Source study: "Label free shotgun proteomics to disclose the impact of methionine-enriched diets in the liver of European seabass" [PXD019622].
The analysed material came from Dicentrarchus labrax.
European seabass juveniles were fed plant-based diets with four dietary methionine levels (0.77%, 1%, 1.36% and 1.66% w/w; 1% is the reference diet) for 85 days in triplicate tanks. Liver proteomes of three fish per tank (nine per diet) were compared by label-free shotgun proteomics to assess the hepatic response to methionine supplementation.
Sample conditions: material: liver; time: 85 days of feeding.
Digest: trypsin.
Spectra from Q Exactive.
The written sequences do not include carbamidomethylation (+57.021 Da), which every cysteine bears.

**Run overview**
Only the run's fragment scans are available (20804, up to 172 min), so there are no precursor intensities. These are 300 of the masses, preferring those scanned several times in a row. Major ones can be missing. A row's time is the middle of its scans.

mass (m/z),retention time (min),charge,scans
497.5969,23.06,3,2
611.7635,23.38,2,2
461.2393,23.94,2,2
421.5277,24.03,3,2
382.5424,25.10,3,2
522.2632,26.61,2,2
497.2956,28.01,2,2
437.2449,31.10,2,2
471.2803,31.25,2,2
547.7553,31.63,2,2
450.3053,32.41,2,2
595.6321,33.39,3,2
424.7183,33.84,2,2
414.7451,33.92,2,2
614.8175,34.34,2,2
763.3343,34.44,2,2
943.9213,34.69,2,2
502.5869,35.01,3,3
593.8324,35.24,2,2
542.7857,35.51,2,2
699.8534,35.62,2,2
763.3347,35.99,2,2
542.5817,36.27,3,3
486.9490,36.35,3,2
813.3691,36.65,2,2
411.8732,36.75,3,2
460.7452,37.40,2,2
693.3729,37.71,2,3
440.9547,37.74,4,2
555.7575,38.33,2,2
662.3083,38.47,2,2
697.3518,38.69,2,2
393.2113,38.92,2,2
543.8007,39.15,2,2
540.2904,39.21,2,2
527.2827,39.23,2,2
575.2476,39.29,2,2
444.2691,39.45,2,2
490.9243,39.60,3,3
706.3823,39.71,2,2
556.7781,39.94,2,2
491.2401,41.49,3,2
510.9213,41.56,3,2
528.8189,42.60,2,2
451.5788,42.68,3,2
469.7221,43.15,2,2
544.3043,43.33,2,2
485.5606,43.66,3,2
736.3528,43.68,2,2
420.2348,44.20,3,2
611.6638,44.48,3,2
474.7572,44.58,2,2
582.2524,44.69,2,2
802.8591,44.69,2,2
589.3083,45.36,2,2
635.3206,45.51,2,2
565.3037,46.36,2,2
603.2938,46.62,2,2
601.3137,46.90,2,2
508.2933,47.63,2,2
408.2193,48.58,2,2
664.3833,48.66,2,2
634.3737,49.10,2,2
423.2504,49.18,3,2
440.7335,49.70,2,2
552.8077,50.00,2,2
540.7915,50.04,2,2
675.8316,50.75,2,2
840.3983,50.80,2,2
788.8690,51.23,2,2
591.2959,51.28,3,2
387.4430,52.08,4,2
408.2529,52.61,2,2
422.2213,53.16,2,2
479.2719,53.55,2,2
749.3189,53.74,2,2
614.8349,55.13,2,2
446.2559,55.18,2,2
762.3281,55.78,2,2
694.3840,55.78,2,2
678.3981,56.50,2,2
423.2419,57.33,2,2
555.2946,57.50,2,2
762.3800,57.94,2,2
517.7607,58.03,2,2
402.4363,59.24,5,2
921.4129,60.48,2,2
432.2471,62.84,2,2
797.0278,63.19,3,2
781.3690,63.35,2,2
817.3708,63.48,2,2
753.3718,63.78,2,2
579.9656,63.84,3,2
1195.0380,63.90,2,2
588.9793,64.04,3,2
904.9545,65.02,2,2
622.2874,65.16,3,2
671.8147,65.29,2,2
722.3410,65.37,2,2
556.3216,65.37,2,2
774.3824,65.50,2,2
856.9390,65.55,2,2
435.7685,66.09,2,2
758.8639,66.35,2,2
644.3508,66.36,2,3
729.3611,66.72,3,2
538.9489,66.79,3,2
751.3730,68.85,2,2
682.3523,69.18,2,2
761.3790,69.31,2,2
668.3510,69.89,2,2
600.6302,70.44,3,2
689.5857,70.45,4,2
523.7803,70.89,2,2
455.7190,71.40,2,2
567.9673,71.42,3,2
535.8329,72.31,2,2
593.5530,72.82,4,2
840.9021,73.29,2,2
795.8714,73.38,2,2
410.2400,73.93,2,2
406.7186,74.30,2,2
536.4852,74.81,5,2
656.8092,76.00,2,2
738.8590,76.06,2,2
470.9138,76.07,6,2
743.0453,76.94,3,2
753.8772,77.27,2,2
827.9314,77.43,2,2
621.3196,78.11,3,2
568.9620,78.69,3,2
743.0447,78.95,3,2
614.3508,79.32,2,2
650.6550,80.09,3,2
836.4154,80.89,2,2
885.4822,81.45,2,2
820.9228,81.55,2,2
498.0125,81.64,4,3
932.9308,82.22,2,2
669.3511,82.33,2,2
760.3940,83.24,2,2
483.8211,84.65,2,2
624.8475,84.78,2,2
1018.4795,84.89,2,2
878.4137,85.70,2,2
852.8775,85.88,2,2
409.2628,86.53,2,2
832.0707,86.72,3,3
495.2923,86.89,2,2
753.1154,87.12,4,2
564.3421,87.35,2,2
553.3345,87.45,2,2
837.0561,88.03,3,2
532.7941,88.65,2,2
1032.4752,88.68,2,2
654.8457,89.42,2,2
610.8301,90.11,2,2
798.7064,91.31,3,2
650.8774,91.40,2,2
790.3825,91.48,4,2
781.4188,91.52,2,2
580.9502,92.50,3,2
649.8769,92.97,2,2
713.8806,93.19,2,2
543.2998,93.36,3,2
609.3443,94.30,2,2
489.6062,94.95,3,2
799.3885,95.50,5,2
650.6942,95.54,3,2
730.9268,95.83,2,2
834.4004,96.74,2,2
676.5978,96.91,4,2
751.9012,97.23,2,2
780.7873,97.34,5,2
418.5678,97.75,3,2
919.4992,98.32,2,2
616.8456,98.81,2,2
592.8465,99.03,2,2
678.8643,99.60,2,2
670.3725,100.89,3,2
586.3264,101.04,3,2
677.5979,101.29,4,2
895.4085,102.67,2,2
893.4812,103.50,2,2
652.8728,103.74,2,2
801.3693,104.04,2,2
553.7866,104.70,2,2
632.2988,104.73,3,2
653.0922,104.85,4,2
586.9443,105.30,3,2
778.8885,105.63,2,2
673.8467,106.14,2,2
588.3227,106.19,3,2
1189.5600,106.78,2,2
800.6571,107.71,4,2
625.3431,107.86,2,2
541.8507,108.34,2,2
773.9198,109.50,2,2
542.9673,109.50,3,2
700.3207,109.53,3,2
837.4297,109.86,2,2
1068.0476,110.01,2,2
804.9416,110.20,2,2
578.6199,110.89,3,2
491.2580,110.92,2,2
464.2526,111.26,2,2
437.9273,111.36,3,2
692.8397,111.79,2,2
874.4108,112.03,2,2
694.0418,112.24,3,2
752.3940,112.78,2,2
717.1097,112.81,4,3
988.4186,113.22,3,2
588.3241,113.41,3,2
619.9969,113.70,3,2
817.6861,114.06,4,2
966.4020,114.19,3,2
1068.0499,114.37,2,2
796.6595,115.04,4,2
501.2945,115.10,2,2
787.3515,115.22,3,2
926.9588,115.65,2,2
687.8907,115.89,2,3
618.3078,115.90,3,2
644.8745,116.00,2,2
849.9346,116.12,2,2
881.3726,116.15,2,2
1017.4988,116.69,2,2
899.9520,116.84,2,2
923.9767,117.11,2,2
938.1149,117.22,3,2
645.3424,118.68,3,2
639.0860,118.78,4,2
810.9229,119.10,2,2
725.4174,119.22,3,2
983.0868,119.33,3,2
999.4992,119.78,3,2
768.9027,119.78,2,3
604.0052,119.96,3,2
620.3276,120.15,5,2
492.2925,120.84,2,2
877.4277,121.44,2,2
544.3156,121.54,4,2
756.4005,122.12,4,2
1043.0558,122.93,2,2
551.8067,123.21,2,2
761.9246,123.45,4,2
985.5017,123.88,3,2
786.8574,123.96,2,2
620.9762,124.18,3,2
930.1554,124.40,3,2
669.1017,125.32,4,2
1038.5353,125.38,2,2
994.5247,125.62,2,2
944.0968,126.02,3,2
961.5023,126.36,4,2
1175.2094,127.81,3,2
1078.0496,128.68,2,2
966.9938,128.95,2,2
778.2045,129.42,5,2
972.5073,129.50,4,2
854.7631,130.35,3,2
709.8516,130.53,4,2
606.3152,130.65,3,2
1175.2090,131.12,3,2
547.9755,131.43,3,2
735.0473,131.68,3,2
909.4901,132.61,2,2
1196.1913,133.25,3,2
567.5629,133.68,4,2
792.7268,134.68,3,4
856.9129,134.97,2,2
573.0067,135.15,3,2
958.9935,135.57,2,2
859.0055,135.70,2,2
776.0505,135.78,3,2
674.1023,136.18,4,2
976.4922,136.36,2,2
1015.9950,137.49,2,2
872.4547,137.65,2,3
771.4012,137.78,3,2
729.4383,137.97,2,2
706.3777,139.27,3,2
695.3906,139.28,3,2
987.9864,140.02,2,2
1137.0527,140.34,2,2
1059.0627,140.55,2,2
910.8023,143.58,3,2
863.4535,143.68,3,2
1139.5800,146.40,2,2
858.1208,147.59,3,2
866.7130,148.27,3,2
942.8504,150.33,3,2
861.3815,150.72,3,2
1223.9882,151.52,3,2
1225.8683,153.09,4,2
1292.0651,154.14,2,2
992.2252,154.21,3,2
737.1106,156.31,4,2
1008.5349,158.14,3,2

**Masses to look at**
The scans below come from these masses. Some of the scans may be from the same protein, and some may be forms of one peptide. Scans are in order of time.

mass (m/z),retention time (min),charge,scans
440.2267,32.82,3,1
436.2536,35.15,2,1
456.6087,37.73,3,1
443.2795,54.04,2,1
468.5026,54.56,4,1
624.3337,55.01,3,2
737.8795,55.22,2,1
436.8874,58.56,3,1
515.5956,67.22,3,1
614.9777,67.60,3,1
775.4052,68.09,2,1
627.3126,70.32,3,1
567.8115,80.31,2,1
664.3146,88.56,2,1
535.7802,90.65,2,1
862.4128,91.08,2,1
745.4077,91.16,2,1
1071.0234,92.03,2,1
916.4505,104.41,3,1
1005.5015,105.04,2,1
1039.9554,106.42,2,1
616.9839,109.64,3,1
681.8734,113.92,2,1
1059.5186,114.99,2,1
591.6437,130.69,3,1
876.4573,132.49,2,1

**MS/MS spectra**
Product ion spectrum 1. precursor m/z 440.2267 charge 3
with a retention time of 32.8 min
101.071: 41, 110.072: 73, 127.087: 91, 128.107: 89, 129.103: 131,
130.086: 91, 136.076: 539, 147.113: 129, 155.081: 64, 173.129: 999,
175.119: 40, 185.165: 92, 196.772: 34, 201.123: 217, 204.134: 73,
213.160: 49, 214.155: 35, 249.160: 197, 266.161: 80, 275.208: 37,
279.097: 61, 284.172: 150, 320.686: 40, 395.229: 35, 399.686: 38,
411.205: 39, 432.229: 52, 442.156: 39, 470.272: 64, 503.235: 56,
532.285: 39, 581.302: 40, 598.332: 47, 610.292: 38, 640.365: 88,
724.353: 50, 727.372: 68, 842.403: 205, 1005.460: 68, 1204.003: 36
Peak labels:
- Q immonium, 101.071
- H immonium, 110.072
- y1-H2O, 129.103
- y1-NH3, 130.086
- Y immonium, 136.076
- y1, 147.113
- a2, 173.129
- b2, 201.123
- y2-H2O, 266.161
- int. YD, 279.097
- y2, 284.172
- y4, 470.272
- y8^2, 503.235
- y5-NH3, 581.302
- y5, 598.332
- y6, 727.372
- y7, 842.403
- y8, 1005.460
Proposed sequence: SILYDEQSVHK
Assignment confidence: 0.99
Other candidates: n/a
From: Proteasome subunit alpha type-2 (psma2a, A0A8C4DM83)

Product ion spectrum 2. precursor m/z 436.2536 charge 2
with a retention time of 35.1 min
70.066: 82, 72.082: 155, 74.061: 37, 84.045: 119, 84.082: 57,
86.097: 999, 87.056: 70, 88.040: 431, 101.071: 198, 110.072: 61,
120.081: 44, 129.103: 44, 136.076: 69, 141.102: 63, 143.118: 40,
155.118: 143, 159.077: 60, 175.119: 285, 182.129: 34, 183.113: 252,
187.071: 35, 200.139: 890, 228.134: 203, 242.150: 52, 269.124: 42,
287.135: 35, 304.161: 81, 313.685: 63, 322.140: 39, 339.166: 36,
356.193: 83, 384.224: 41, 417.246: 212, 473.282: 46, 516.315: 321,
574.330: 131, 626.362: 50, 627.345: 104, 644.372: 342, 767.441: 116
Peak labels:
- V immonium, 72.082
- E-H2O immonium, 84.045
- L/I immonium, 86.097
- a1, 87.056
- Q immonium, 101.071
- y1, 175.119
- a2, 200.139
- b2, 228.134
- int. LQ, 242.150
- y2-NH3, 287.135
- y2, 304.161
- y5-H2O^2, 313.685
- b3-NH3, 339.166
- b3, 356.193
- y3, 417.246
- y4, 516.315
- y5-H2O, 626.362
- y5-NH3, 627.345
- y5, 644.372
Proposed sequence: NLQVIER
Assignment confidence: 0.99
Other candidates: n/a
From: Apoptosis-inducing factor 1, mitochondrial (aifm1, A0A8C4I295)

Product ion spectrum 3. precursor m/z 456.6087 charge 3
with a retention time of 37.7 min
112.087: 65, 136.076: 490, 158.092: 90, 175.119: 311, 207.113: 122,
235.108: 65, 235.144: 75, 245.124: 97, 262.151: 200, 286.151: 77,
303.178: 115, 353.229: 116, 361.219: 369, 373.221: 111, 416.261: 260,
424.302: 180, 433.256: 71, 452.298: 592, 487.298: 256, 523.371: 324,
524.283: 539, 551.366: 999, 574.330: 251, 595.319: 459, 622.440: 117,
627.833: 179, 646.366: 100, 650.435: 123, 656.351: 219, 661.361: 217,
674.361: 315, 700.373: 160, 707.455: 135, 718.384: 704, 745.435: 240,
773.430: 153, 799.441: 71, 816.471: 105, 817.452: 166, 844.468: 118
Peak labels:
- R-NH3 immonium, 112.087
- y1-NH3, 158.092
- y1, 175.119
- y2-NH3, 286.151
- y2, 303.178
- b3, 353.229
- y3, 416.261
- a4, 424.302
- b4, 452.298
- y4, 487.298
- a5, 523.371
- b5, 551.366
- y5, 574.330
- a6, 622.440
- b6, 650.435
- y6, 661.361
- y7-H2O, 700.373
- b7, 707.455
- y7, 718.384
- y8-H2O, 799.441
- y8, 817.452
Proposed sequence: RPVVVVGSSALQR
Assignment confidence: 0.99
Other candidates: n/a
From: NADH-ubiquinone oxidoreductase 75 kDa subunit, mitochondrial (A0A8C4P134)
Probable co-eluting peptide: LYRPGSVAYVSR, 3+, precursor 456.59. Ions: y2 262.151, y3 361.219, b3 433.256, y4 524.283, y5 595.319, b6 674.361, b7 773.430, b8 844.468

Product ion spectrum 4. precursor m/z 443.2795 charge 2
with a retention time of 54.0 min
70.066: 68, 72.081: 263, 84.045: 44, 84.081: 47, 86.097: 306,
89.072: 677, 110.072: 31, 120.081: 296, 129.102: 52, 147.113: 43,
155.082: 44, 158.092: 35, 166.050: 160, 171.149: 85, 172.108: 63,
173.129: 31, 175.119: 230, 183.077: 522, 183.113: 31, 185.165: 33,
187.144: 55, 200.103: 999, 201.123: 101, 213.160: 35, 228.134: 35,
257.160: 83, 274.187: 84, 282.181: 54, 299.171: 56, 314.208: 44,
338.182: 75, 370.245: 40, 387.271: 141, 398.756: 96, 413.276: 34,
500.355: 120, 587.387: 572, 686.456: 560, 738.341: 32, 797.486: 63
Peak labels:
- V immonium, 72.081
- Q-NH3 immonium, 84.045
- L/I immonium, 86.097
- y1-NH3, 158.092
- a2, 172.108
- int. SL-CO, 173.129
- y1, 175.119
- b2-NH3, 183.077
- int. SL-H2O, 183.113
- int. LV-CO, 185.165
- b2, 200.103
- int. SL, 201.123
- int. LV, 213.160
- int. QV, 228.134
- y2-NH3, 257.160
- y2, 274.187
- b3, 299.171
- int. SLL, 314.208
- y3-NH3, 370.245
- y3, 387.271
- y7-H2O^2, 398.756
- int. VSLL, 413.276
- y4, 500.355
- y5, 587.387
- y6, 686.456
- y7-NH3, 797.486
Proposed sequence: AQVSLLVR
Assignment confidence: 0.99
Other candidates: n/a
From: Prohibitin (phb2b, A0A8C4EUT0)

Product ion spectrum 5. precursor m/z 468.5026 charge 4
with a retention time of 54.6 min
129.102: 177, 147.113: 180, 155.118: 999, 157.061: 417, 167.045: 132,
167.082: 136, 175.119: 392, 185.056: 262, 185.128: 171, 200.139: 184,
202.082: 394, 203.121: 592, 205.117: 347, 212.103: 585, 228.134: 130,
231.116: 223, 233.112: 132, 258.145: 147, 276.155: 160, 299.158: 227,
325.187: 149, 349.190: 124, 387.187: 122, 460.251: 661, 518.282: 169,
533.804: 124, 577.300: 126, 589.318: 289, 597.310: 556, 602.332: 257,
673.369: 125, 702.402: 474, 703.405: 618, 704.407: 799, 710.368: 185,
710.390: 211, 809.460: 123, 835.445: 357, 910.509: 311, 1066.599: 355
Peak labels:
- y1, 175.119
- b2-NH3, 185.056
- b2, 202.082
- int. GVT, 258.145
- y5^2, 299.158
- int. PNI, 325.187
- y4, 460.251
- y10^2, 533.804
- y11^2, 602.332
- y13^2, 673.369
- y6, 710.390
- y7, 809.460
- y8, 910.509
- y10, 1066.599
Proposed sequence: SNPNIAAHGVTVLHGLDR
Assignment confidence: 0.99
Other candidates: n/a
From: Hemoglobin beta embryonic-2 (LOC127373149, A0A1L6V011) (or a close relative)

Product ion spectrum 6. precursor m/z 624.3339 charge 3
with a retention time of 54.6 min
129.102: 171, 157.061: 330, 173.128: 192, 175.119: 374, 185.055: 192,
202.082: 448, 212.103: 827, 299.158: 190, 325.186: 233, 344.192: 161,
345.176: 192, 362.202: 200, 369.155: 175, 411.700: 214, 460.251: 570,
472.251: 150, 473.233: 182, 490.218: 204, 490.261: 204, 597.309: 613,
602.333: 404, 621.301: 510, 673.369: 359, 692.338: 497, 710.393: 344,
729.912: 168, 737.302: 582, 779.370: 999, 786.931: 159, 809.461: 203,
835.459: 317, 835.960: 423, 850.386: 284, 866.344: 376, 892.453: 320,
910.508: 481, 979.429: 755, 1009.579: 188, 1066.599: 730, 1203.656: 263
The same neutral mass as scan 5, at another charge and at about the same time. Recurring here: scan 5's y4, y5^2, y6, y7, y8, y10, y11^2 and y13^2.
Peak labels:
- y1, 175.119
- b2-NH3, 185.055
- b2, 202.082
- int. NP, 212.103
- y5^2, 299.158
- int. PNI, 325.186
- y4, 460.251
- y11^2, 602.333
- y13^2, 673.369
- y6, 710.393
- y14^2, 729.912
- y15^2, 786.931
- y7, 809.461
- y16^2, 835.459
- y16^2 M+1, 835.960
- y8, 910.508
- y9, 1009.579
- y10, 1066.599
- y11, 1203.656
Proposed sequence: SNPNIAAHGVTVLHGLDR
Assignment confidence: 0.99
Other candidates: n/a
From: Hemoglobin beta embryonic-2 (LOC127373149, A0A1L6V011) (or a close relative)
Probable co-eluting peptide: LPCHGGDLELSAMQQSK, 3+, precursor 624.30. Ions: y3 362.202, y4 490.261, y5 621.301, y6 692.338, b7 737.302, y7 779.370, b8 850.386, y8 892.453, b9 979.429

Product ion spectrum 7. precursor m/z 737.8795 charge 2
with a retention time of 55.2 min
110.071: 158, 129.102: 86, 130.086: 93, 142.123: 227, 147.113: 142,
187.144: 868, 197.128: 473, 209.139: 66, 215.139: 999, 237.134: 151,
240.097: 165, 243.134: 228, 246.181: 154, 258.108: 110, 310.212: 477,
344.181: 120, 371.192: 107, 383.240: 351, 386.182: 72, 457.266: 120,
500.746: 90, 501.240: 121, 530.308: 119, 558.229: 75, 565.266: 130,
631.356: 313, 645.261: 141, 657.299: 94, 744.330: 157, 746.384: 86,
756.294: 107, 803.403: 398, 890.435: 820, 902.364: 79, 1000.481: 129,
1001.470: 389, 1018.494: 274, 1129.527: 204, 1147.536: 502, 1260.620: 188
Peak labels:
- H immonium, 110.071
- y1-H2O, 129.102
- y1-NH3, 130.086
- y1, 147.113
- a2, 187.144
- b2-H2O, 197.128
- int. HV-CO, 209.139
- b2, 215.139
- int. HV, 237.134
- int. EQ-H2O, 240.097
- int. IE, 243.134
- y2, 246.181
- int. EQ, 258.108
- b3-H2O, 310.212
- int. TIE, 344.181
- int. IEQ, 371.192
- y3, 383.240
- int. TFH, 386.182
- b4, 457.266
- y9-H2O^2, 500.746
- y9-NH3^2, 501.240
- y4, 530.308
- y10-H2O^2, 565.266
- y5, 631.356
- y6, 746.384
- y7, 803.403
- y8, 890.435
- y9-H2O, 1000.481
- y9-NH3, 1001.470
- y9, 1018.494
- y10-H2O, 1129.527
- y10, 1147.536
- y11, 1260.620
Proposed sequence: ITIEQSGDTFHVK
Assignment confidence: 0.99
Other candidates: n/a
From: Cellular retinoic acid-binding protein 1 (IGFBP, W8FWJ4)

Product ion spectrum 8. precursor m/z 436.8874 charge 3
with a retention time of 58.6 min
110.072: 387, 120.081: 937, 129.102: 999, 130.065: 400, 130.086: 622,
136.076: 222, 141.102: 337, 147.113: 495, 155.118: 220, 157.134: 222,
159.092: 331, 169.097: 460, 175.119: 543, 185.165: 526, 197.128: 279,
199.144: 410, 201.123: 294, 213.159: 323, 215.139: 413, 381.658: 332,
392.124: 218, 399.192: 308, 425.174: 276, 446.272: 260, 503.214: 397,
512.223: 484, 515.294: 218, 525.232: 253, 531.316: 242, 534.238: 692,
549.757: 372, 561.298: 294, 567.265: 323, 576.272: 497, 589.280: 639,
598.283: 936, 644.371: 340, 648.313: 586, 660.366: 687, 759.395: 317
Peak labels: nothing assigned
Proposed sequence: no confident match

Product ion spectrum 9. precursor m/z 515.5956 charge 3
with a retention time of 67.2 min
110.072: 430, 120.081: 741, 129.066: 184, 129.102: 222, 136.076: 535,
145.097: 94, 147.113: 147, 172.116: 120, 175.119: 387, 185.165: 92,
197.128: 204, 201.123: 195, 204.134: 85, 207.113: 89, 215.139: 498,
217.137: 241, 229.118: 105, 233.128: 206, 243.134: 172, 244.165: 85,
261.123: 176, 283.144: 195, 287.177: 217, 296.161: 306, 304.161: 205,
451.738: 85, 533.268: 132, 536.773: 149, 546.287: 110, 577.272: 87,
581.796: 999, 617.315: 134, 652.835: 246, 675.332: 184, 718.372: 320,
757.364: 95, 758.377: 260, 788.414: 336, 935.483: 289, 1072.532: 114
Peak labels:
- H immonium, 110.072
- F immonium, 120.081
- b2, 129.066
- y1, 175.119
- y2, 304.161
- y8^2, 536.773
- y4, 546.287
- y5, 675.332
- b8, 757.364
- y6, 788.414
- y7, 935.483
- y8, 1072.532
Proposed sequence: GATAATHFLELEER
Assignment confidence: 0.99
Other candidates: n/a
From: CDC42 effector protein (Rho GTPase binding) 4a (cdc42ep4a, A0A8P4JZM6)

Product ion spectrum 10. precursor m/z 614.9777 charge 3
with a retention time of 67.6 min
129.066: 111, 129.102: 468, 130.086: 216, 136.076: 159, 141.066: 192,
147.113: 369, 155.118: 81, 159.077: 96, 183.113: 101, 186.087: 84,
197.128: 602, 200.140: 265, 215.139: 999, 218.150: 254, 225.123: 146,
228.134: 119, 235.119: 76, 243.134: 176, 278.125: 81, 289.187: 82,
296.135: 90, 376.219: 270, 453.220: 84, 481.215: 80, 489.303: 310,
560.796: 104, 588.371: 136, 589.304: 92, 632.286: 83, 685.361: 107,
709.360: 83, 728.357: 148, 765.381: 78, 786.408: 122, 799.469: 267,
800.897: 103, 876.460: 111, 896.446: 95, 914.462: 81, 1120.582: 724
Peak labels:
- y1-H2O, 129.102
- y1-NH3, 130.086
- int. GT-H2O, 141.066
- y1, 147.113
- int. GT, 159.077
- int. AN, 186.087
- y2-H2O, 200.140
- a2, 215.139
- y2, 218.150
- b2-H2O, 225.123
- int. QV, 228.134
- int. HP, 235.119
- b2, 243.134
- int. GTH-H2O, 278.125
- y3, 289.187
- int. GTH, 296.135
- y4, 376.219
- y5, 489.303
- y10^2, 560.796
- y6, 588.371
- int. PFCQV, 632.286
- y14^2, 765.381
- y15^2, 800.897
- y8, 876.460
- y10, 1120.582
Proposed sequence: ELANGTHPFCQVLSAAK
Assignment confidence: 0.99
Other candidates: n/a
From: NADH-ubiquinone oxidoreductase 75 kDa subunit, mitochondrial (A0A8C4P134)

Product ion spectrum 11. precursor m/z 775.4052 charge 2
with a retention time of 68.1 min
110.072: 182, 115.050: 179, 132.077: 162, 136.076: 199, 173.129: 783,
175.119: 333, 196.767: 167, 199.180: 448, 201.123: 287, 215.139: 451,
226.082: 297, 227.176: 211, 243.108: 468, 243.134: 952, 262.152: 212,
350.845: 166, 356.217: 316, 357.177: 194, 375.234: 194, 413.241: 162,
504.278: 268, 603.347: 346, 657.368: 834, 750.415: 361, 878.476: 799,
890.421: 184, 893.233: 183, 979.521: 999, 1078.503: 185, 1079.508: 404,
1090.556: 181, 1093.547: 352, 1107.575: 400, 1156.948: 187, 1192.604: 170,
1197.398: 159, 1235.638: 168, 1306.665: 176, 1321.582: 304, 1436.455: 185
Peak labels:
- a2, 173.129
- y1, 175.119
- b2, 201.123
- int. EI-CO, 215.139
- int. NQ, 243.108
- int. EI, 243.134
- y2, 262.152
- y3, 375.234
- y4, 504.278
- y5, 603.347
- y6, 750.415
- y8, 878.476
- y9, 979.521
- y10-NH3, 1090.556
- y10, 1107.575
- y11, 1235.638
Proposed sequence: SINQQTGAFVEISR
Assignment confidence: 0.99
Other candidates: n/a
From: K Homology domain-containing protein (A0A8P4KHU1)

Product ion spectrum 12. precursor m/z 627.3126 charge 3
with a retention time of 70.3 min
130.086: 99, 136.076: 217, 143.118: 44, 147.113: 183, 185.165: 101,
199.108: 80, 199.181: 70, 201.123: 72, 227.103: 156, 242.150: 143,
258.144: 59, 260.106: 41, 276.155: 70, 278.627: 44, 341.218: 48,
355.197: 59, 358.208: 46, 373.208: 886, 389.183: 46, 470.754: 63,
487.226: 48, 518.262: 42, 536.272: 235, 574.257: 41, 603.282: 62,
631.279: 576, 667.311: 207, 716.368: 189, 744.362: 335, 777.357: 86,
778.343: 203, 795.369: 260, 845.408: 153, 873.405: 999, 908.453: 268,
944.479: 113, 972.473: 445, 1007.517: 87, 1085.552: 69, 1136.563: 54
Peak labels:
- y1-NH3, 130.086
- Y immonium, 136.076
- y1, 147.113
- int. PE-CO, 199.108
- int. PE, 227.103
- int. IQ, 242.150
- y2-H2O, 258.144
- int. QM, 260.106
- y2, 276.155
- b5-H2O^2, 278.627
- int. VIQ, 341.218
- y3-H2O, 355.197
- y3, 373.208
- y6-H2O^2, 389.183
- b4, 487.226
- y4-H2O, 518.262
- y4, 536.272
- b5, 574.257
- a6, 603.282
- b6, 631.279
- y5, 667.311
- a7, 716.368
- b7, 744.362
- y6-H2O, 777.357
- y6-NH3, 778.343
- y6, 795.369
- a8, 845.408
- b8, 873.405
- y7, 908.453
- a9, 944.479
- b9, 972.473
- y8, 1007.517
- b10, 1085.552
- y9, 1136.563
Proposed sequence: RSNESGLEVIQMYPEK
Assignment confidence: 0.99
Other candidates: n/a
From: Apoptosis-inducing factor 1, mitochondrial (aifm1, A0A8C4I295)

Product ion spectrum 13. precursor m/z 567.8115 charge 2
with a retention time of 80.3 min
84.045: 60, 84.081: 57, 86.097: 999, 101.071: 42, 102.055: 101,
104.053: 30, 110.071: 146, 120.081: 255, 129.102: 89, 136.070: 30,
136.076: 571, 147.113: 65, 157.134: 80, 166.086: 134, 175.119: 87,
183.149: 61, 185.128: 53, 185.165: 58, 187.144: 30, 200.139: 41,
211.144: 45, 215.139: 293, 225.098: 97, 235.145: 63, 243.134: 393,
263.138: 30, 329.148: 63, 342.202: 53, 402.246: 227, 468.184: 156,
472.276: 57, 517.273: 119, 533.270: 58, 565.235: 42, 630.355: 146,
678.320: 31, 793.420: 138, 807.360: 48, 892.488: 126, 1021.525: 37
Peak labels: nothing assigned
Proposed sequence: no reliable match

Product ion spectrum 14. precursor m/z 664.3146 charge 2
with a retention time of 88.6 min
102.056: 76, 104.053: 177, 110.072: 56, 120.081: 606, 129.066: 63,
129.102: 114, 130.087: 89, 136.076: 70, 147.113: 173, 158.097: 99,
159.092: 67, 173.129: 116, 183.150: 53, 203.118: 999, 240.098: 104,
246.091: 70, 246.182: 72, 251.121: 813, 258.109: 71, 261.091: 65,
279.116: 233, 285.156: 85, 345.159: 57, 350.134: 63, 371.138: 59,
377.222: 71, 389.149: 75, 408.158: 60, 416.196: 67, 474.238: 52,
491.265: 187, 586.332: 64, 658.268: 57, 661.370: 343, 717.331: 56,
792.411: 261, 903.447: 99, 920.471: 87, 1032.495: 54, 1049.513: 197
Peak labels:
- E immonium, 102.056
- M immonium, 104.053
- F immonium, 120.081
- y1-H2O, 129.102
- y1-NH3, 130.087
- y1, 147.113
- int. EQ-H2O, 240.098
- int. NM, 246.091
- y2, 246.182
- a2, 251.121
- int. EQ, 258.109
- int. ME, 261.091
- b2, 279.116
- int. GIN, 285.156
- int. NMV, 345.159
- int. MEQ-H2O, 371.138
- y3, 377.222
- int. MEQ, 389.149
- b3, 408.158
- int. MGIN, 416.196
- y4-NH3, 474.238
- y4, 491.265
- y6, 661.370
- y7, 792.411
- y8-NH3, 903.447
- y8, 920.471
- y9-NH3, 1032.495
- y9, 1049.513
Proposed sequence: FMEQMGINMVK
Assignment confidence: 0.99
Other candidates: n/a
From: Cellular retinoic acid-binding protein 1 (IGFBP, W8FWJ4)

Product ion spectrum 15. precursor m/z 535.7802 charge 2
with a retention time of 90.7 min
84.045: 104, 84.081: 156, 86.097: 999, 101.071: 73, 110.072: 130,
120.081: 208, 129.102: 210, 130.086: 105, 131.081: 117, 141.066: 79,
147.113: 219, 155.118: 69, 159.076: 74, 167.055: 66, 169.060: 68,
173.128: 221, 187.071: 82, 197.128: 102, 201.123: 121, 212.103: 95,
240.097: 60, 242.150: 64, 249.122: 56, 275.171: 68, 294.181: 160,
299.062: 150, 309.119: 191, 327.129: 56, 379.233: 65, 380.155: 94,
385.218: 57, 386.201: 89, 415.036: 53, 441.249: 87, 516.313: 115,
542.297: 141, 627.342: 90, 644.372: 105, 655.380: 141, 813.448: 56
Peak labels:
- E-H2O immonium, 84.045
- K-NH3 immonium, 84.081
- L/I immonium, 86.097
- F immonium, 120.081
- y1-H2O, 129.102
- y1-NH3, 130.086
- y1, 147.113
- a2, 159.076
- b2-H2O, 169.060
- b2, 187.071
- b3-H2O, 240.097
- int. TF, 249.122
- y2, 294.181
- b4-H2O, 327.129
- y3, 441.249
- y4, 542.297
- y5, 655.380
- y7, 813.448
Proposed sequence: EGASALTFFK
Assignment confidence: 0.99
Other candidates: n/a
From: UDP-glucuronosyltransferase (ugt5d1, A0A8C4DWD0)

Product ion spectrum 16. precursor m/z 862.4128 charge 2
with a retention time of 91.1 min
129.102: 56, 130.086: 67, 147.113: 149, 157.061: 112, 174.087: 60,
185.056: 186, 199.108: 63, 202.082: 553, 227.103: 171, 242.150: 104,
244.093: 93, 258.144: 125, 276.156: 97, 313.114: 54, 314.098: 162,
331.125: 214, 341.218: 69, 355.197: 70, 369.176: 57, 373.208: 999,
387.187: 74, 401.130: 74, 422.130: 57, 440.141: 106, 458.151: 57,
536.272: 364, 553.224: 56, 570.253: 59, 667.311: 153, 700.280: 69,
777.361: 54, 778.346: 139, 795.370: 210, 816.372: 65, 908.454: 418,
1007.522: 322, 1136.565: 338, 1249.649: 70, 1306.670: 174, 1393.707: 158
Compared with scan 12, the neutral mass is about 156.10 Da lighter. Shared peaks include scan 12's y2, y3, y4, y5, y6, y7, y8 and y9. Moved by the same mass: scan 12's b4 to 331.125 (b3 here), b9 to 816.372 (b8 here).
Peak labels:
- y1-H2O, 129.102
- y1-NH3, 130.086
- y1, 147.113
- a2, 174.087
- b2-NH3, 185.056
- int. PE-CO, 199.108
- b2, 202.082
- int. PE, 227.103
- int. IQ, 242.150
- int. NE, 244.093
- y2-H2O, 258.144
- y2, 276.156
- b3-H2O, 313.114
- b3-NH3, 314.098
- b3, 331.125
- int. VIQ, 341.218
- y3-H2O, 355.197
- y3, 373.208
- int. ESGL, 387.187
- b4-NH3, 401.130
- b5-NH3, 458.151
- y4, 536.272
- b6-H2O, 570.253
- y5, 667.311
- b7-NH3, 700.280
- y6-H2O, 777.361
- y6-NH3, 778.346
- y6, 795.370
- b8, 816.372
- y7, 908.454
- y8, 1007.522
- y9, 1136.565
- y10, 1249.649
- y11, 1306.670
- y12, 1393.707
Proposed sequence: SNESGLEVIQMYPEK
Assignment confidence: 0.99
Other candidates: n/a
From: Apoptosis-inducing factor 1, mitochondrial (aifm1, A0A8C4I295)

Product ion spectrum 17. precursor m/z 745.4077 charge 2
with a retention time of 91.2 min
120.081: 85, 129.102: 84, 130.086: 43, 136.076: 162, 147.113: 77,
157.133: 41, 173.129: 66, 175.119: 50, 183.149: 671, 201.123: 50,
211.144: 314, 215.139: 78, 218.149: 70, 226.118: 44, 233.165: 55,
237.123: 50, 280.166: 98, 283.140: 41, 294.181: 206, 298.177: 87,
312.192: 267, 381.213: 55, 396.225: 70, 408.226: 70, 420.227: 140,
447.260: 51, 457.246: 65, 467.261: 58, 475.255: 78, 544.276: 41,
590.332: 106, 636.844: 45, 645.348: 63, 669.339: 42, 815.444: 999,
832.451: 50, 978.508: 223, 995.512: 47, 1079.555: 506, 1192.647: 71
Peak labels:
- y1-H2O, 129.102
- y1-NH3, 130.086
- Y immonium, 136.076
- y1, 147.113
- a2, 173.129
- int. PI-CO, 183.149
- b2, 201.123
- int. PI, 211.144
- int. IT, 215.139
- y2, 218.149
- int. PQ, 226.118
- b3-H2O, 280.166
- int. PQG, 283.140
- int. PIT-H2O, 294.181
- b3, 298.177
- int. PIT, 312.192
- int. PQGL, 396.225
- y8^2, 408.226
- y4, 420.227
- int. PQGLA, 467.261
- int. PITY, 475.255
- y6, 590.332
- y12^2, 645.348
- y8, 815.444
- y9, 978.508
- y10, 1079.555
- y11, 1192.647
Proposed sequence: LSPITYPQGLAMAK
Assignment confidence: 0.99
Other candidates: n/a
From: small monomeric GTPase (rac1b, A0A8P4G8S2)

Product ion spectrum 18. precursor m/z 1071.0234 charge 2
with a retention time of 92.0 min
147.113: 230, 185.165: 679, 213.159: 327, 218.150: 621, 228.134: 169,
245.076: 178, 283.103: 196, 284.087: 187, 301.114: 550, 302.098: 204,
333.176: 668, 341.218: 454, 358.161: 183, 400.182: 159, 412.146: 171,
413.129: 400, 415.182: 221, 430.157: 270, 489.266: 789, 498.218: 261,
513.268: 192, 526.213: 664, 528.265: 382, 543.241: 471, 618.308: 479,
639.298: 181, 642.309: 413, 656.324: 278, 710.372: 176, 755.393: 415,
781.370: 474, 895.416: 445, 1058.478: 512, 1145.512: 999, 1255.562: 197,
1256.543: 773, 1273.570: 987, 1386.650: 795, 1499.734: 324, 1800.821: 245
Peak labels:
- y1, 147.113
- a2, 185.165
- b2, 213.159
- y2, 218.150
- int. VQ, 228.134
- int. DE, 245.076
- int. GDE-H2O, 284.087
- int. QGD, 301.114
- int. GDE, 302.098
- y3, 333.176
- b3, 341.218
- int. DEL, 358.161
- int. VQGD, 400.182
- int. GDEL, 415.182
- int. QGDE, 430.157
- y5, 489.266
- b5, 513.268
- y6, 618.308
- b6, 642.309
- b7, 755.393
- y7, 781.370
- y8, 895.416
- y9, 1058.478
- y10, 1145.512
- y11-H2O, 1255.562
- y11-NH3, 1256.543
- y11, 1273.570
- y12, 1386.650
- y13, 1499.734
- y16, 1800.821
Proposed sequence: IVQGDELIQSYNYEGVDAK
Assignment confidence: 0.99
Other candidates: n/a
From: Cellular retinoic acid-binding protein 1 (IGFBP, W8FWJ4)

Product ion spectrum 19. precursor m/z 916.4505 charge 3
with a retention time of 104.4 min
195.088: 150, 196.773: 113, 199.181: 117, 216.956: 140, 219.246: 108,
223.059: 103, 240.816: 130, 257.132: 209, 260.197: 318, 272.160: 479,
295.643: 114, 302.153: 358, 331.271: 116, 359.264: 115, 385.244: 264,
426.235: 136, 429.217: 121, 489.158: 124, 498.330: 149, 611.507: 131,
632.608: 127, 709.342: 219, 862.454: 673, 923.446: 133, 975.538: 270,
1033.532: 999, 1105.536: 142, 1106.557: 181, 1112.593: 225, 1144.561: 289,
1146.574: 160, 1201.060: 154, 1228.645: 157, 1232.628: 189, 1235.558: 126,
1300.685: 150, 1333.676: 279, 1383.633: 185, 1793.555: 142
Peak labels:
- y2, 260.197
- b3, 302.153
- y3, 359.264
- b7, 709.342
- y8, 862.454
- b9, 923.446
- y9, 975.538
- b11-H2O, 1105.536
- y10, 1112.593
- b23-H2O^2, 1235.558
Proposed sequence: VAMVGHNVDLSYAYDHLGEETSVLK
Assignment confidence: 0.90
Other candidates: n/a
From: NADH-ubiquinone oxidoreductase 75 kDa subunit, mitochondrial (A0A8C4P134)

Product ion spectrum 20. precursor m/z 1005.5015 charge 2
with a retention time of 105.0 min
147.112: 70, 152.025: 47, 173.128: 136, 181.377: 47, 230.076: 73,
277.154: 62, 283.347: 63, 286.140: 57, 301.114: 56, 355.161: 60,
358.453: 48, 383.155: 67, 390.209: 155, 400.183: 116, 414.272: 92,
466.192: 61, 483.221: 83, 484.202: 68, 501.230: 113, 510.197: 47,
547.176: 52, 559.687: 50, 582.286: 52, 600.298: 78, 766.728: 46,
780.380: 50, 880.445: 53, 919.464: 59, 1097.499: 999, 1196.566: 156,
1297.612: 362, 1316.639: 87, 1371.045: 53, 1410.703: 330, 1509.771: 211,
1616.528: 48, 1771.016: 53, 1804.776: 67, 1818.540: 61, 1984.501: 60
Peak labels: nothing assigned
Proposed sequence: unidentified

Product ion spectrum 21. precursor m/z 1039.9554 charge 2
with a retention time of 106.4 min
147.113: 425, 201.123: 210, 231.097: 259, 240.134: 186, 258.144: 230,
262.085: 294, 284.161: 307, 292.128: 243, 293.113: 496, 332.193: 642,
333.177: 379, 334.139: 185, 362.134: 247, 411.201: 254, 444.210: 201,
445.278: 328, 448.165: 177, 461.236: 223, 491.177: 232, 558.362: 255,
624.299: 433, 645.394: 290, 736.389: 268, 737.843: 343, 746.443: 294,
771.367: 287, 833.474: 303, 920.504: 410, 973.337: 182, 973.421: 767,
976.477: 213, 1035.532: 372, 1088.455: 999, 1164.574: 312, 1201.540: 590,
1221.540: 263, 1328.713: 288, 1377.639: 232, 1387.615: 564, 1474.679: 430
Peak labels:
- y1, 147.113
- b2, 201.123
- int. TE, 231.097
- y2-H2O, 258.144
- int. TC, 262.085
- b3-H2O, 284.161
- int. YQ, 292.128
- y3, 333.177
- y4-NH3, 444.210
- int. TCW, 448.165
- y4, 461.236
- y5, 624.299
- y6, 771.367
- y8, 973.421
- y9, 1088.455
- y10, 1201.540
- y11, 1387.615
Proposed sequence: LSTETCWIDSDFYQGEK
Assignment confidence: 0.99
Other candidates: n/a
From: Rieske domain-containing protein (A0A8C4ILZ9)

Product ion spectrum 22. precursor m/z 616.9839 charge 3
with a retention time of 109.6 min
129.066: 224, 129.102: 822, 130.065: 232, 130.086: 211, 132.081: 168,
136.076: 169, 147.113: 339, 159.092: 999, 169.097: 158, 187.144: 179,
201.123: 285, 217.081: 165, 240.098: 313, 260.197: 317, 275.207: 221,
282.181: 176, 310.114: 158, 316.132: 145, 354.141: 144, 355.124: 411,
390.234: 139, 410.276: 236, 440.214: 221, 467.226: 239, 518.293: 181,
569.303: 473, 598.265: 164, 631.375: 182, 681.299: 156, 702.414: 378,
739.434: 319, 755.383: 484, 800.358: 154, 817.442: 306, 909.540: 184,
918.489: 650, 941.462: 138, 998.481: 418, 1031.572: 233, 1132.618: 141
Peak labels:
- y1-H2O, 129.102
- y1-NH3, 130.086
- y1, 147.113
- b2-NH3, 240.098
- y2, 275.207
- b3-H2O, 354.141
- b3-NH3, 355.124
- y3, 390.234
- b4-H2O, 467.226
- y4, 518.293
- b5-H2O, 598.265
- y5, 631.375
- y6, 702.414
- b7-H2O, 800.358
- y7, 817.442
- y8, 918.489
- y9, 1031.572
- y10, 1132.618
Proposed sequence: QQDIMTTLTDAIQDKK
Assignment confidence: 0.99
Other candidates: n/a
From: GCN1 activator of EIF2AK4 (gcn1, A0A8C4H883)

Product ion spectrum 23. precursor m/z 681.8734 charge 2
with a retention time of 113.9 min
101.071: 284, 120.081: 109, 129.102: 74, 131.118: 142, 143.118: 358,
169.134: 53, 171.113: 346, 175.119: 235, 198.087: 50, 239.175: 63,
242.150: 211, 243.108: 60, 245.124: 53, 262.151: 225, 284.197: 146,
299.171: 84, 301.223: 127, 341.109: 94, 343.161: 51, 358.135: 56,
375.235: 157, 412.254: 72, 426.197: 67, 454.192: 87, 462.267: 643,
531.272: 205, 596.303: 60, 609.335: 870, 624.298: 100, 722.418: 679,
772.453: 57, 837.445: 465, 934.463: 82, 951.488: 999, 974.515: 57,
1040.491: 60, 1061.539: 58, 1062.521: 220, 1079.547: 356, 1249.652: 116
Peak labels:
- Q immonium, 101.071
- F immonium, 120.081
- a2, 143.118
- b2, 171.113
- y1, 175.119
- int. LQ, 242.150
- int. QN, 243.108
- y2-NH3, 245.124
- y2, 262.151
- b3, 284.197
- int. GLQ, 299.171
- int. NDL, 343.161
- int. QND, 358.135
- y3, 375.235
- b4, 412.254
- y4, 462.267
- y9-H2O^2, 531.272
- y5, 609.335
- b6-NH3, 624.298
- y6, 722.418
- y7, 837.445
- y8-NH3, 934.463
- y8, 951.488
- y9-H2O, 1061.539
- y9-NH3, 1062.521
- y9, 1079.547
- y11, 1249.652
Proposed sequence: LGLQNDLFSLSR
Assignment confidence: 0.99
Other candidates: n/a
From: Aminopeptidase (npepps, A0A8C4HLJ7)

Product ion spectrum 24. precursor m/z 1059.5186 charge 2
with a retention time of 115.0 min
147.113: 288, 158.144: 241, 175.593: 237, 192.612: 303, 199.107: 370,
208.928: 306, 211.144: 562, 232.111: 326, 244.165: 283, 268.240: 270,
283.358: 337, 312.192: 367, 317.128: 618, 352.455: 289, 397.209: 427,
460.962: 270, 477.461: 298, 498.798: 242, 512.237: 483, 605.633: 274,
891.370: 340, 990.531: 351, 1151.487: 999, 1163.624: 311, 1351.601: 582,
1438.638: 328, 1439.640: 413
Peak labels:
- y1, 147.113
- int. PT, 199.107
- b2, 211.144
- b3, 312.192
- y3, 397.209
- y4, 512.237
- y7, 891.370
- y9, 1151.487
- y11, 1351.601
- y12, 1438.638
- y12 M+1, 1439.640
Proposed sequence: LPTPSALSSLPYTDYDYSK
Assignment confidence: 0.99
Other candidates: n/a
From: 3-hydroxy-3-methylglutaryl coenzyme A reductase (hmgcra, A0A8C4INR7)

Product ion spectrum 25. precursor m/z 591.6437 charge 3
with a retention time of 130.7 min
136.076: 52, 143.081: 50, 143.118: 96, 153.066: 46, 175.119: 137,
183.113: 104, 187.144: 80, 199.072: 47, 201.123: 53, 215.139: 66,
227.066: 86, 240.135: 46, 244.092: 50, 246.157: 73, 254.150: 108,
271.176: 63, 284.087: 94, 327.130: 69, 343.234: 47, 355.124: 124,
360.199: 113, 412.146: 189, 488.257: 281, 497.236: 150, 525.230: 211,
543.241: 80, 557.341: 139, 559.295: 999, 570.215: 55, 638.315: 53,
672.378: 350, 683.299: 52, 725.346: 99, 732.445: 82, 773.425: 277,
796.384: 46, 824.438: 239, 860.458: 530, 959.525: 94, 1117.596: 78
Peak labels:
- y1, 175.119
- int. LS-H2O, 183.113
- int. TI-CO, 187.144
- int. LS, 201.123
- int. TI, 215.139
- b2-H2O, 227.066
- int. DGA, 244.092
- y2, 246.157
- b3-H2O, 284.087
- b4-H2O, 355.124
- y3, 360.199
- b5-H2O, 412.146
- y4, 488.257
- b6-H2O, 525.230
- b6, 543.241
- y5, 559.295
- b7-H2O, 638.315
- y6, 672.378
- b8-H2O, 725.346
- y7, 773.425
- b9-H2O, 796.384
- y8, 860.458
- y9, 959.525
- y11, 1117.596
Proposed sequence: EDGAGILSAVSTIAQNAR
Assignment confidence: 0.99
Other candidates: n/a
From: NADH-ubiquinone oxidoreductase 75 kDa subunit, mitochondrial (A0A8C4P134)

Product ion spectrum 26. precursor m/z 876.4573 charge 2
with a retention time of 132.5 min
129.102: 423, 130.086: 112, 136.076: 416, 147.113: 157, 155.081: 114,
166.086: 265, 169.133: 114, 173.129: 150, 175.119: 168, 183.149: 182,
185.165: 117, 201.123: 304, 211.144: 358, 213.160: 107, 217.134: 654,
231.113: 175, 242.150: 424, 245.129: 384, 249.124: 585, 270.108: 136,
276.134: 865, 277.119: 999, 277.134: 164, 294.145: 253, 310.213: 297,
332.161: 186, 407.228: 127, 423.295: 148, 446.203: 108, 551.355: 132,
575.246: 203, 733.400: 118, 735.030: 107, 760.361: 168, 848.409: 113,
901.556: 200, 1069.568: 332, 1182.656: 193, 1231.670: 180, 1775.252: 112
Peak labels: nothing assigned
Proposed sequence: no reliable match

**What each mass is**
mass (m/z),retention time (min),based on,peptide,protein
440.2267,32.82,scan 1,SILYDEQSVHK,psma2a
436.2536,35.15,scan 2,NLQVIER,aifm1
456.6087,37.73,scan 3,RPVVVVGSSALQR,"NADH-ubiquinone oxidoreductase 75 kDa subunit, mitochondrial (A0A8C4P134)"
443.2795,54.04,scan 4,AQVSLLVR,phb2b
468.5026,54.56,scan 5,SNPNIAAHGVTVLHGLDR,Hemoglobin beta embryonic-2 (A0A1L6V011) (or a close relative)
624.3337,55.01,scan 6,SNPNIAAHGVTVLHGLDR,Hemoglobin beta embryonic-2 (A0A1L6V011) (or a close relative)
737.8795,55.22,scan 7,ITIEQSGDTFHVK,IGFBP
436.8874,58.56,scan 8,not assigned,-
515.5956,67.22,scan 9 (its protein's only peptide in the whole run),GATAATHFLELEER,cdc42ep4a (rests on one peptide)
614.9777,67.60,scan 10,ELANGTHPFCQVLSAAK,"NADH-ubiquinone oxidoreductase 75 kDa subunit, mitochondrial (A0A8C4P134)"
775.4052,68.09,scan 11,SINQQTGAFVEISR,K Homology domain-containing protein (A0A8P4KHU1)
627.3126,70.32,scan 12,RSNESGLEVIQMYPEK,aifm1
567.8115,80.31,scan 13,not assigned,-
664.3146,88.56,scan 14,FMEQMGINMVK,IGFBP
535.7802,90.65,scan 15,EGASALTFFK,ugt5d1
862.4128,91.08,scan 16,SNESGLEVIQMYPEK,aifm1
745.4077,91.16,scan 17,LSPITYPQGLAMAK,rac1b
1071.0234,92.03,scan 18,IVQGDELIQSYNYEGVDAK,IGFBP
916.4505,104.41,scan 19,VAMVGHNVDLSYAYDHLGEETSVLK,"NADH-ubiquinone oxidoreductase 75 kDa subunit, mitochondrial (A0A8C4P134)"
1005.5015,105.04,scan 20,not assigned,-
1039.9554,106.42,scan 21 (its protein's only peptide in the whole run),LSTETCWIDSDFYQGEK,Rieske domain-containing protein (A0A8C4ILZ9) (rests on one peptide)
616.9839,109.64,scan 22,QQDIMTTLTDAIQDKK,gcn1
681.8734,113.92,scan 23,LGLQNDLFSLSR,npepps
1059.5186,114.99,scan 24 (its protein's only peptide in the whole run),LPTPSALSSLPYTDYDYSK,hmgcra (rests on one peptide)
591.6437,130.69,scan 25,EDGAGILSAVSTIAQNAR,"NADH-ubiquinone oxidoreductase 75 kDa subunit, mitochondrial (A0A8C4P134)"
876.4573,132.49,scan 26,not assigned,-

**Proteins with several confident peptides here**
- Scans 2, 12 and 16: 3 peptides of Apoptosis-inducing factor 1, mitochondrial (aifm1, A0A8C4I295). These scans cover residues 426-432 and 482-497 of its 771 residues.
- Scans 3, 10, 19 and 25: 4 peptides of NADH-ubiquinone oxidoreductase 75 kDa subunit, mitochondrial (A0A8C4P134). These scans cover residues 446-518 of its 745 residues.
- Scans 7, 14 and 18: 3 peptides of Cellular retinoic acid-binding protein 1 (IGFBP, W8FWJ4). These scans cover residues 18-28, 39-51 and 108-126 of its 132 residues.